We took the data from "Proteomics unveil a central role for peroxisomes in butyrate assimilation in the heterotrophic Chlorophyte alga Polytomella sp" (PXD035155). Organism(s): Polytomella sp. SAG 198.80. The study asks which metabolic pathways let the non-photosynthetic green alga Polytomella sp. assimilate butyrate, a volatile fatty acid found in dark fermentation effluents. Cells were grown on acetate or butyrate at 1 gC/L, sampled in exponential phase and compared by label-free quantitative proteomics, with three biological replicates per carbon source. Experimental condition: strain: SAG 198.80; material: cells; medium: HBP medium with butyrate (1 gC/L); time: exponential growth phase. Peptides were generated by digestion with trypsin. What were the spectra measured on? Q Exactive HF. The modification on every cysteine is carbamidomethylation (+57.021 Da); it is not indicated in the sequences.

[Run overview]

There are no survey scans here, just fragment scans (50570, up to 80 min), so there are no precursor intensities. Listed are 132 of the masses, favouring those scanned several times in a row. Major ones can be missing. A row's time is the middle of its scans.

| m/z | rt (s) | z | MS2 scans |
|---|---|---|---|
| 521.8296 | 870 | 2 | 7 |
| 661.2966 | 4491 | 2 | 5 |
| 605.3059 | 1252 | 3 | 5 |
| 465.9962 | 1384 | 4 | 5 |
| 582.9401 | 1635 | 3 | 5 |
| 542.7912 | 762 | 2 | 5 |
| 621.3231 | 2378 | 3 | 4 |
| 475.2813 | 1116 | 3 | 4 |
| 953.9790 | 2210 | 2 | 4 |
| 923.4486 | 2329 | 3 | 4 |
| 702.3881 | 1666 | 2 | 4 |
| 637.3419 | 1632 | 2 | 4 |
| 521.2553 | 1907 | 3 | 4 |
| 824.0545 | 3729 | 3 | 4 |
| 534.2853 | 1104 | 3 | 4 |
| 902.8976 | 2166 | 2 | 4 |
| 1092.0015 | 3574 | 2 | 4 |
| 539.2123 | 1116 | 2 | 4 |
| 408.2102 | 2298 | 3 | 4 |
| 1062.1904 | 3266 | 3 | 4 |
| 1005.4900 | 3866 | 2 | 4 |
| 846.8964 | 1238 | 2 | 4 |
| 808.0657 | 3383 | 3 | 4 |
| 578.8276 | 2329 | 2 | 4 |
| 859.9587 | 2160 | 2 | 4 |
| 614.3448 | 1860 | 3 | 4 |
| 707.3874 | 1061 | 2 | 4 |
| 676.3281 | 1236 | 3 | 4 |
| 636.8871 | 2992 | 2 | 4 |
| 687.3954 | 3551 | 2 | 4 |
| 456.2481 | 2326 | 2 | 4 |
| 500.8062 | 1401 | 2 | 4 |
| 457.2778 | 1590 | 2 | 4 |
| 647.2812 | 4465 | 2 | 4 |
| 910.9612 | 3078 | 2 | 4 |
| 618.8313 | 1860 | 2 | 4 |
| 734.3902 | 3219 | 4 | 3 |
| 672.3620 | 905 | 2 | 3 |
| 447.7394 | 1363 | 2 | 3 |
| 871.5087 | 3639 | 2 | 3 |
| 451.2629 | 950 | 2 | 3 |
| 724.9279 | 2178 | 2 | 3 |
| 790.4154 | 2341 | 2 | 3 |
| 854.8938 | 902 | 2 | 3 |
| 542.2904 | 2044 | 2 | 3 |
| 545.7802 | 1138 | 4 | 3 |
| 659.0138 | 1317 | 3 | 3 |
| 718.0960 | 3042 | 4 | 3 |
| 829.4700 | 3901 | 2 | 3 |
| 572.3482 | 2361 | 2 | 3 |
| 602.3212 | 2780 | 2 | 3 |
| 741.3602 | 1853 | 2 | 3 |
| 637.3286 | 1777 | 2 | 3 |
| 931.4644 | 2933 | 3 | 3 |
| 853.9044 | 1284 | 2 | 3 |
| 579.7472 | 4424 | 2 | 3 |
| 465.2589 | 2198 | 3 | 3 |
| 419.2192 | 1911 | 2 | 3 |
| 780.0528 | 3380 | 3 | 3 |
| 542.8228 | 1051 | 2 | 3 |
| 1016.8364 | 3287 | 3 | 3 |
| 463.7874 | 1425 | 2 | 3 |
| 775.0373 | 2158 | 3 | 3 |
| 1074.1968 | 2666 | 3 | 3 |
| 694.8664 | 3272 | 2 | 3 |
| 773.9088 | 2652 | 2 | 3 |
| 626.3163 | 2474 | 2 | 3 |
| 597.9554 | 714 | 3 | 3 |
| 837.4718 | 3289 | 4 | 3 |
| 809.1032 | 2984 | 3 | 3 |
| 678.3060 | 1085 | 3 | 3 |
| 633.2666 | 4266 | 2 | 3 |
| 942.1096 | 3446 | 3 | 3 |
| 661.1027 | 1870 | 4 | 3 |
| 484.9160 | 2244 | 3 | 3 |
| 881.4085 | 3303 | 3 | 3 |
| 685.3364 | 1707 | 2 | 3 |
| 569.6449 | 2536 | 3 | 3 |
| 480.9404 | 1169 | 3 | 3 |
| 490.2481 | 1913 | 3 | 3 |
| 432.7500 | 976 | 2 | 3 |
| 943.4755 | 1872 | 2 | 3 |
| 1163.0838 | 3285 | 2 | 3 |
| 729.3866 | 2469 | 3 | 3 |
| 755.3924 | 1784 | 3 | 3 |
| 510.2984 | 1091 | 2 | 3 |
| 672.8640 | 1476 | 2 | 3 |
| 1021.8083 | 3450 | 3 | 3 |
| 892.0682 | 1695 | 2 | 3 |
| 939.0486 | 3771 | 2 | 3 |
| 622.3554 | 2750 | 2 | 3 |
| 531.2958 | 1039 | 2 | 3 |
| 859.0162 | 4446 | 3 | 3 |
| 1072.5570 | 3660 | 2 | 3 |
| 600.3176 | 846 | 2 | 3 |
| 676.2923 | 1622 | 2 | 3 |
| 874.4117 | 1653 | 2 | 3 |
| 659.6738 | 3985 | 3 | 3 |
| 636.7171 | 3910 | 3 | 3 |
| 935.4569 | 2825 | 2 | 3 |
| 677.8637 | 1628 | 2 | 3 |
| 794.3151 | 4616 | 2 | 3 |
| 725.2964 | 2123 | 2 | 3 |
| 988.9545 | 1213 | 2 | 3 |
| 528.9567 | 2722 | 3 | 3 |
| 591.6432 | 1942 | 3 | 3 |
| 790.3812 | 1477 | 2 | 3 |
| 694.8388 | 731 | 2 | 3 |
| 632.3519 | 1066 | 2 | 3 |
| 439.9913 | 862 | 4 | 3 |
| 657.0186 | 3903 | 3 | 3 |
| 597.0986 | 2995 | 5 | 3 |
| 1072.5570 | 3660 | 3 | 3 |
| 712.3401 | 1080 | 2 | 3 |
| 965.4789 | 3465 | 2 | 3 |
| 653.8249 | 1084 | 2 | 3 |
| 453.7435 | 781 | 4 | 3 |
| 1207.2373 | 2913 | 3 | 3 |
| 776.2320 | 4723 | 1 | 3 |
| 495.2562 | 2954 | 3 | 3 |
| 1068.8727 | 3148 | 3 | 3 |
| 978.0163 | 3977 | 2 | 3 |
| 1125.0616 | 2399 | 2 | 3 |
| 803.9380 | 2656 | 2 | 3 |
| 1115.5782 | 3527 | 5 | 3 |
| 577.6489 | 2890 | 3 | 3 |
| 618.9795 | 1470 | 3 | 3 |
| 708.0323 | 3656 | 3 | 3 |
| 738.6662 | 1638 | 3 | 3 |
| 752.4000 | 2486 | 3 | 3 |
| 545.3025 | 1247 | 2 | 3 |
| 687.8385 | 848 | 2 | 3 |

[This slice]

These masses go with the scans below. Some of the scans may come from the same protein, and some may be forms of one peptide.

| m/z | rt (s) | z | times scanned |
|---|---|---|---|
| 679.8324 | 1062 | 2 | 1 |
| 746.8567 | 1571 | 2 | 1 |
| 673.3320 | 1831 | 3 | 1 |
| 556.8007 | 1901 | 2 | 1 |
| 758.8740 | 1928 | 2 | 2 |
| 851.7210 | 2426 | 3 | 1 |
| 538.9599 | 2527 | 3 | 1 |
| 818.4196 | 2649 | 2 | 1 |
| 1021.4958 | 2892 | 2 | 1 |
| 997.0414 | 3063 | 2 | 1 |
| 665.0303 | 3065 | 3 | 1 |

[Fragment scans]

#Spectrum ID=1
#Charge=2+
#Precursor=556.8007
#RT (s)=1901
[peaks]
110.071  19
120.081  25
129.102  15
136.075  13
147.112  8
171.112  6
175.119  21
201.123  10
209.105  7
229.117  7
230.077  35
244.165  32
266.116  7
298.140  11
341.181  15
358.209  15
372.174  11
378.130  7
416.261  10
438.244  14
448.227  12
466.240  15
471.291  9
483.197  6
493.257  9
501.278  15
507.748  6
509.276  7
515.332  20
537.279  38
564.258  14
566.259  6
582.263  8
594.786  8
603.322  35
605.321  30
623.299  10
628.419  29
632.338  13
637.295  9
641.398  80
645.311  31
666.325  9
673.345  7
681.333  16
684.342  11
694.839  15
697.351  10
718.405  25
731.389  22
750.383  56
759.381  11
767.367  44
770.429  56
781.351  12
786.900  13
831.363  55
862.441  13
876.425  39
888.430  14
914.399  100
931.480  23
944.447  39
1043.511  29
Best match: DNLEGLLNPK (99%)
From: Large ribosomal subunit protein uL15/eL18 domain-containing protein (PPAR00522_LOCUS15275, A0A7S0VE23, Polytomella parva)
Interpreted peaks: 129.102 = y1-H2O, 147.112 = y1, 230.077 = b2, 244.165 = y2, 341.181 = y3-NH3, 358.209 = y3, 471.291 = y4, 641.398 = y6

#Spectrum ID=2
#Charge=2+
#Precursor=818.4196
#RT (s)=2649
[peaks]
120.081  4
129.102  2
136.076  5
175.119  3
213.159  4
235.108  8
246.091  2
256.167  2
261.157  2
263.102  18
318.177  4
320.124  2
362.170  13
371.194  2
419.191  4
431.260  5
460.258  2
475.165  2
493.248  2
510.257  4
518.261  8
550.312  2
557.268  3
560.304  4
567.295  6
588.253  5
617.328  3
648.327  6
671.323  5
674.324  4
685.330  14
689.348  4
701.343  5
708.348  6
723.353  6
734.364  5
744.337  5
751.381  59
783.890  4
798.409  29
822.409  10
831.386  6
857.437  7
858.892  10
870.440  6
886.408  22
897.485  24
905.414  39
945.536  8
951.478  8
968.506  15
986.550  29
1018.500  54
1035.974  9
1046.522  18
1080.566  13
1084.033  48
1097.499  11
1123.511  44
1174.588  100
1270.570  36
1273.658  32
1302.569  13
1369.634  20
Best match: DFVVGVLSEEELGNK as its M+1 isotope (99%)
From: Nucleotidyl transferase domain-containing protein (PPAR00522_LOCUS9898, A0A7S0UW06, Polytomella parva)
Interpreted peaks: 120.081 = imm(F), 129.102 = y1-H2O, 235.108 = a2, 256.167 = int(VVG), 261.157 = y2, 263.102 = b2, 318.177 = y3, 362.170 = b3, 431.260 = y4, 475.165 = int(SEEE), 518.261 = b5, 560.304 = y5, 617.328 = b6, 689.348 = y6, 905.414 = y8, 1018.500 = y9, 1174.588 = y11, 1273.658 = y12

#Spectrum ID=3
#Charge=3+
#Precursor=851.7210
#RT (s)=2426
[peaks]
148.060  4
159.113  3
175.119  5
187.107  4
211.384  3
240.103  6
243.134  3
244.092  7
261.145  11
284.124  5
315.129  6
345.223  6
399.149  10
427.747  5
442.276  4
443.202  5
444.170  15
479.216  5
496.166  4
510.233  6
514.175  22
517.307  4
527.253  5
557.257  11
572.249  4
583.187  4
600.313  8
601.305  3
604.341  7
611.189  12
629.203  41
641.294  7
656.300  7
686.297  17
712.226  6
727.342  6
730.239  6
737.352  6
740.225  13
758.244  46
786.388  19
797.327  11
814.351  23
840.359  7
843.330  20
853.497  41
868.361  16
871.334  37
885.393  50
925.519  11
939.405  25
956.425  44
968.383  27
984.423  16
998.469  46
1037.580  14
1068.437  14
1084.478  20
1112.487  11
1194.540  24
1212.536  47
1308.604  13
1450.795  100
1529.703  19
Best match: NEAELEQAAQQPLPADDDDELLE (99%)
From: GTP-binding nuclear protein (PPAR00522_LOCUS17399, A0A7S0VB02, Polytomella parva)
Interpreted peaks: 148.060 = y1, 243.134 = y2-H2O, 244.092 = b2, 261.145 = y2, 284.124 = int(PAD), 315.129 = b3, 399.149 = int(PADD), 444.170 = b4, 514.175 = int(PADDD), 557.257 = b5, 629.203 = int(PADDDD), 686.297 = b6, 797.327 = b7-NH3, 814.351 = b7, 868.361 = b8-NH3, 885.393 = b8, 939.405 = b9-NH3, 956.425 = b9, 1084.478 = b10, 1194.540 = b11-H2O, 1212.536 = b11

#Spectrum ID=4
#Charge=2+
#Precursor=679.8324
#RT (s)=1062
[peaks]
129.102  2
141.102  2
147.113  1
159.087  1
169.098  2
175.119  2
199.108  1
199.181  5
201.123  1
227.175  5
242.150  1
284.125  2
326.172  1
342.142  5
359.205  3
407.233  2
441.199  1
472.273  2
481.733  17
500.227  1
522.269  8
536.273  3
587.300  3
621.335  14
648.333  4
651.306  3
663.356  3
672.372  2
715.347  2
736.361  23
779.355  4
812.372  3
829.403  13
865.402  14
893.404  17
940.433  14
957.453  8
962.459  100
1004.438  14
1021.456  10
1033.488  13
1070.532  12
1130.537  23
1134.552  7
Best match: IDPAPEDVYPSR (99%)
From: Clp R domain-containing protein (PPAR00522_LOCUS7673, A0A7S0V0Q9, Polytomella parva)
Interpreted peaks: 141.102 = int(PA-CO), 169.098 = int(PA), 175.119 = y1, 201.123 = a2, 284.125 = int(DPA), 326.172 = b3, 359.205 = y3, 441.199 = int(PEDV), 481.733 = y8++, 522.269 = y4, 621.335 = y5, 736.361 = y6, 865.402 = y7, 962.459 = y8, 1033.488 = y9, 1130.537 = y10

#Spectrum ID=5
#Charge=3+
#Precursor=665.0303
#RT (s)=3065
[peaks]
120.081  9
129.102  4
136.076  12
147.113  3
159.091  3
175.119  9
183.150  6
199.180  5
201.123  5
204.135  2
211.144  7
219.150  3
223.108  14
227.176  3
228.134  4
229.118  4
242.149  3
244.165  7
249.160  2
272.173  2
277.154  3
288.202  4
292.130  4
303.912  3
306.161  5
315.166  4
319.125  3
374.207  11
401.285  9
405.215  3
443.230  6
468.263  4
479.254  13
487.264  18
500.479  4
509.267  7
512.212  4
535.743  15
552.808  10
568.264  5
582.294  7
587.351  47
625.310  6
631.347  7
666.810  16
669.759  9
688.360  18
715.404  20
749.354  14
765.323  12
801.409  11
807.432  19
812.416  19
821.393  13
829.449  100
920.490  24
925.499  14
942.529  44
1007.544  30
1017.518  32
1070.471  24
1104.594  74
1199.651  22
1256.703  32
Best match: SYPIYIGSGLLNQGELIR (99%)
From: 3-dehydroquinate synthase, chloroplastic (PPAR00522_LOCUS8480, A0A7S0UXJ1, Polytomella parva)
Interpreted peaks: 136.076 = imm(Y), 175.119 = y1, 183.150 = int(PI-CO), 199.180 = int(LL-CO), 211.144 = int(PI), 223.108 = a2, 227.176 = int(LL), 228.134 = int(LN), 249.160 = int(IY-CO), 277.154 = int(IY), 288.202 = y2, 315.166 = int(IGSG), 374.207 = int(YPI), 401.285 = y3, 443.230 = b4-H2O, 587.351 = y5, 715.404 = y6, 812.416 = y7-NH3, 829.449 = y7, 925.499 = y8-NH3, 942.529 = y8, 1199.651 = y11, 1256.703 = y12

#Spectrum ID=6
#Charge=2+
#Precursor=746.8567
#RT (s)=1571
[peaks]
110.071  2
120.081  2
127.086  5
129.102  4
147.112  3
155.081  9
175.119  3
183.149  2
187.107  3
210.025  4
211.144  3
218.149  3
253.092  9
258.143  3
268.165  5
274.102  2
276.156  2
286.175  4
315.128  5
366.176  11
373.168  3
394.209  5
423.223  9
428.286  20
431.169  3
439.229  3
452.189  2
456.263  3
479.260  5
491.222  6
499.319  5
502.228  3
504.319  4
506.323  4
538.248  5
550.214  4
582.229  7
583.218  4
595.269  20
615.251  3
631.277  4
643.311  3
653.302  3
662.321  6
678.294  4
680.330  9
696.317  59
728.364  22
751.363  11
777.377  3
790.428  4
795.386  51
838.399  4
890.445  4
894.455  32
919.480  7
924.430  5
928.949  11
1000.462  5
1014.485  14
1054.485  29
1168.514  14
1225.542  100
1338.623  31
Best match: GPLGNCVVTGDFEK (99%)
From: 3-dehydroquinate synthase, chloroplastic (PPAR00522_LOCUS8480, A0A7S0UXJ1, Polytomella parva)
Interpreted peaks: 120.081 = imm(F), 127.086 = a2, 129.102 = y1-H2O, 147.112 = y1, 155.081 = b2, 183.149 = int(PL-CO), 211.144 = int(PL), 258.143 = y2-H2O, 268.165 = b3, 274.102 = int(TGD), 276.156 = y2, 373.168 = int(VTGD), 423.223 = y3, 431.169 = int(GNCV), 439.229 = b5, 538.248 = y4, 582.229 = b6-NH3, 595.269 = y5, 696.317 = y6, 777.377 = y7-H2O, 795.386 = y7, 894.455 = y8, 1054.485 = y9, 1225.542 = y11, 1338.623 = y12

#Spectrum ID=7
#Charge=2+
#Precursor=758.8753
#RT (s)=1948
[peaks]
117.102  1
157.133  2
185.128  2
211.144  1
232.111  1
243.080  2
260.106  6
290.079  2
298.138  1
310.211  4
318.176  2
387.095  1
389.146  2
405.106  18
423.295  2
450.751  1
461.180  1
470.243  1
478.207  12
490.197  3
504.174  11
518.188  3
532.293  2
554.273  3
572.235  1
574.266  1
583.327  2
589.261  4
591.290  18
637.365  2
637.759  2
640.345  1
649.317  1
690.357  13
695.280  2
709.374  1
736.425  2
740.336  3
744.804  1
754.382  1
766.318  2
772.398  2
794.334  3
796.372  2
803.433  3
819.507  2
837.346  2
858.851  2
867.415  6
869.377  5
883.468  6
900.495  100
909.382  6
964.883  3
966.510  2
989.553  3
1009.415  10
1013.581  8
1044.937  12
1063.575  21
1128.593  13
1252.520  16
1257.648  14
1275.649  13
Best match: VCEDIPIVLCGNK (99%)
From: GTP-binding nuclear protein (PPAR00522_LOCUS17399, A0A7S0VB02, Polytomella parva)
Interpreted peaks: 211.144 = int(IP), 232.111 = a2, 260.106 = b2, 290.079 = int(CE), 310.211 = int(PIV), 318.176 = y3, 387.095 = int(CED-H2O), 389.146 = b3, 405.106 = int(CED), 423.295 = int(IPIV), 450.751 = y8++, 461.180 = y4-NH3, 478.207 = y4, 504.174 = b4, 518.188 = int(CEDI), 574.266 = y5-NH3, 583.327 = int(PIVLC), 591.290 = y5, 640.345 = int(PIVLCG), 690.357 = y6, 883.468 = y8-NH3, 900.495 = y8, 1013.581 = y9, 1257.648 = y11

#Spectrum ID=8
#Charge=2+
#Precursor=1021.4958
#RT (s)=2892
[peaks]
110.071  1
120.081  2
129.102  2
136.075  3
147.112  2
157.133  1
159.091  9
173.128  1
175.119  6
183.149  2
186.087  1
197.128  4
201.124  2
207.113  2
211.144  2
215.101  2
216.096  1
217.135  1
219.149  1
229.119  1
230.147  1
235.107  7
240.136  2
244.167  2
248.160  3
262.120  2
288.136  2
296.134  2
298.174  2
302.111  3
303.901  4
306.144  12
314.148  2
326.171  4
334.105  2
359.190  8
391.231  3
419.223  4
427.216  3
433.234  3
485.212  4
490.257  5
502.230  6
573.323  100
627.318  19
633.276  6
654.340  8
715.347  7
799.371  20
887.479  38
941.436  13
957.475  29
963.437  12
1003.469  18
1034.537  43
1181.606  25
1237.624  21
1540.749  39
Best match: VDWTGSTNFFGSGLPVETK (90%)
From: Alpha-1,6-glucosidases pullulanase-type C-terminal domain-containing protein (PPAR00522_LOCUS4081, A0A7S0UVW4, Polytomella parva)
Interpreted peaks: 120.081 = imm(F), 129.102 = y1-H2O, 147.112 = y1, 159.091 = imm(W), 183.149 = int(LP-CO), 197.128 = int(PV), 201.124 = int(VE-CO), 211.144 = int(LP), 215.101 = b2, 216.096 = int(TN), 229.119 = int(VE), 230.147 = y2-H2O, 248.160 = y2, 262.120 = int(NF), 302.111 = int(DW), 326.171 = int(PVE), 359.190 = y3-H2O, 427.216 = int(PVET), 502.230 = b4, 573.323 = y5, 887.479 = y9, 963.437 = y18-NH3++, 1034.537 = y10, 1181.606 = y11, 1540.749 = y15

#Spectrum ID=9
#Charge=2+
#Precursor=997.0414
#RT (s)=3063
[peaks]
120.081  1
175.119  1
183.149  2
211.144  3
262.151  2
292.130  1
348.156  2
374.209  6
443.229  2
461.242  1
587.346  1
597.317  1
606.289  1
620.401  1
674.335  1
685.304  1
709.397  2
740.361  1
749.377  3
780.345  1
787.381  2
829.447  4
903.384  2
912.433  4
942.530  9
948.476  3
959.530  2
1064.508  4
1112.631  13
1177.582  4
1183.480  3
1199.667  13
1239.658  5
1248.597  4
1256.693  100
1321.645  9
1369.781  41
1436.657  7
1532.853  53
The same neutral mass as scan 5, at another charge and at about the same time. Shared peaks include scan 5's y1, y5, y7, y8, y11 and y12.
Best match: SYPIYIGSGLLNQGELIR (99%)
From: 3-dehydroquinate synthase, chloroplastic (PPAR00522_LOCUS8480, A0A7S0UXJ1, Polytomella parva)
Interpreted peaks: 175.119 = y1, 183.149 = int(PI-CO), 211.144 = int(PI), 348.156 = b3, 374.209 = int(YPI), 443.229 = b4-H2O, 461.242 = b4, 587.346 = y5, 606.289 = b5-H2O, 829.447 = y7, 942.530 = y8, 1112.631 = y10, 1199.667 = y11, 1239.658 = y12-NH3, 1256.693 = y12, 1369.781 = y13, 1532.853 = y14

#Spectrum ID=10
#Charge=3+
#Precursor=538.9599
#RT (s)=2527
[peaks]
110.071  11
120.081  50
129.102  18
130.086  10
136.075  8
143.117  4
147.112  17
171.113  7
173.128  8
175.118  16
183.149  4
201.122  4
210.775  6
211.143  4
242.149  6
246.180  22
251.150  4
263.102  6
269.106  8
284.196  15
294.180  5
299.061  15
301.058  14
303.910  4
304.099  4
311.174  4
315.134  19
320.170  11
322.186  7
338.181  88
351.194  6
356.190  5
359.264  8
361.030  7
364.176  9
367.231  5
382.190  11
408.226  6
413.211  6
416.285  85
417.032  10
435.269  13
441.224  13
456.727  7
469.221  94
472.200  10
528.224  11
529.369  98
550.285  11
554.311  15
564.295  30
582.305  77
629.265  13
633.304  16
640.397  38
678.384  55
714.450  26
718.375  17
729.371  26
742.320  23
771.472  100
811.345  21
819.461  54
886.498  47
Best match: SLHMLFDGGQLGLVK (99%)
From: Large ribosomal subunit protein uL15/eL18 domain-containing protein (PPAR00522_LOCUS15275, A0A7S0VE23, Polytomella parva)
Interpreted peaks: 110.071 = imm(H), 120.081 = imm(F), 129.102 = y1-H2O, 130.086 = y1-NH3, 143.117 = int(LG-CO), 147.112 = y1, 171.113 = int(LG), 173.128 = a2, 201.122 = b2, 242.149 = int(QL), 246.180 = y2, 251.150 = int(LH), 263.102 = int(FD), 269.106 = int(HM), 284.196 = int(LGL), 320.170 = b3-H2O, 338.181 = b3, 356.190 = int(GGQL), 359.264 = y3, 382.190 = int(LHM), 416.285 = y4, 441.224 = a4, 469.221 = b4, 529.369 = y5, 554.311 = a5, 564.295 = b5-H2O, 582.305 = b5, 640.397 = y6-NH3, 714.450 = y7, 729.371 = b6, 771.472 = y8, 886.498 = y9

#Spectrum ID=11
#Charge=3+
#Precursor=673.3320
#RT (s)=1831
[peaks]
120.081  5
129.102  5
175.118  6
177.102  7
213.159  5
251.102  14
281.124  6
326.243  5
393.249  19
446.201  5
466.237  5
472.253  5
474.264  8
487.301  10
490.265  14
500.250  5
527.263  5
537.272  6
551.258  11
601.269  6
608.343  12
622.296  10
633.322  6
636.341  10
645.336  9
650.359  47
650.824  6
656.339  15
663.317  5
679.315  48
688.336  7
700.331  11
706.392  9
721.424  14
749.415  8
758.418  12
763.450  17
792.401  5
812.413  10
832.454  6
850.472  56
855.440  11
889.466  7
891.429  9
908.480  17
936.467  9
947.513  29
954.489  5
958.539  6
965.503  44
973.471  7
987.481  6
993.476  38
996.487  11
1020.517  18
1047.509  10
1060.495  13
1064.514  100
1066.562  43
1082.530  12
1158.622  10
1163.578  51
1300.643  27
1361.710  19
Best match: GFNASQLHVAGSGIGAFNDR (99%)
From: Alpha-1,6-glucosidases pullulanase-type C-terminal domain-containing protein (PPAR00522_LOCUS4081, A0A7S0UVW4, Polytomella parva)
Interpreted peaks: 120.081 = imm(F), 175.118 = y1, 177.102 = a2, 551.258 = y4, 622.296 = y5, 650.824 = y13++, 679.315 = y6, 792.401 = y7, 954.489 = b9, 993.476 = y10, 1064.514 = y11, 1082.530 = b11, 1163.578 = y12, 1300.643 = y13

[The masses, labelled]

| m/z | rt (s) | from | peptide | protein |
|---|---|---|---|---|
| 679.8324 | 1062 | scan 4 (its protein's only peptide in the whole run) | IDPAPEDVYPSR | Clp R domain-containing protein (A0A7S0V0Q9) (rests on one peptide) |
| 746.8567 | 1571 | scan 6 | GPLGNCVVTGDFEK | 3-dehydroquinate synthase, chloroplastic (A0A7S0UXJ1) |
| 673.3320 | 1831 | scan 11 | GFNASQLHVAGSGIGAFNDR | Alpha-1,6-glucosidases pullulanase-type C-terminal domain-containing protein (A0A7S0UVW4) |
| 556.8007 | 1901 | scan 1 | DNLEGLLNPK | Large ribosomal subunit protein uL15/eL18 domain-containing protein (A0A7S0VE23) |
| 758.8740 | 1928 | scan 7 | VCEDIPIVLCGNK | GTP-binding nuclear protein (A0A7S0VB02) |
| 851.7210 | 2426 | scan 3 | NEAELEQAAQQPLPADDDDELLE | GTP-binding nuclear protein (A0A7S0VB02) |
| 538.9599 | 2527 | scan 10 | SLHMLFDGGQLGLVK | Large ribosomal subunit protein uL15/eL18 domain-containing protein (A0A7S0VE23) |
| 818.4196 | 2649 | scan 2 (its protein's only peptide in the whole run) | DFVVGVLSEEELGNK as its M+1 isotope | Nucleotidyl transferase domain-containing protein (A0A7S0UW06) (rests on one peptide) |
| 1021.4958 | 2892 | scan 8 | VDWTGSTNFFGSGLPVETK | Alpha-1,6-glucosidases pullulanase-type C-terminal domain-containing protein (A0A7S0UVW4) |
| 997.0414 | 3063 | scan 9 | SYPIYIGSGLLNQGELIR | 3-dehydroquinate synthase, chloroplastic (A0A7S0UXJ1) |
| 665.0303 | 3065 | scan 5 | SYPIYIGSGLLNQGELIR | 3-dehydroquinate synthase, chloroplastic (A0A7S0UXJ1) |

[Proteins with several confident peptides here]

- Scans 1 and 10: 2 peptides of Large ribosomal subunit protein uL15/eL18 domain-containing protein (PPAR00522_LOCUS15275, A0A7S0VE23, Polytomella parva). These scans cover residues 107-121 and 218-227 of its 262 residues.
- Scans 3 and 7: 2 peptides of GTP-binding nuclear protein (PPAR00522_LOCUS17399, A0A7S0VB02, Polytomella parva). These scans cover residues 115-127 and 201-223 of its 223 residues.
- Scans 5, 6 and 9: 2 peptides of 3-dehydroquinate synthase, chloroplastic (PPAR00522_LOCUS8480, A0A7S0UXJ1, Polytomella parva). These scans cover residues 64-81 and 391-404 of its 416 residues.
- Scans 8 and 11: 2 peptides of Alpha-1,6-glucosidases pullulanase-type C-terminal domain-containing protein (PPAR00522_LOCUS4081, A0A7S0UVW4, Polytomella parva). These scans cover residues 55-74 and 245-263 of its 432 residues.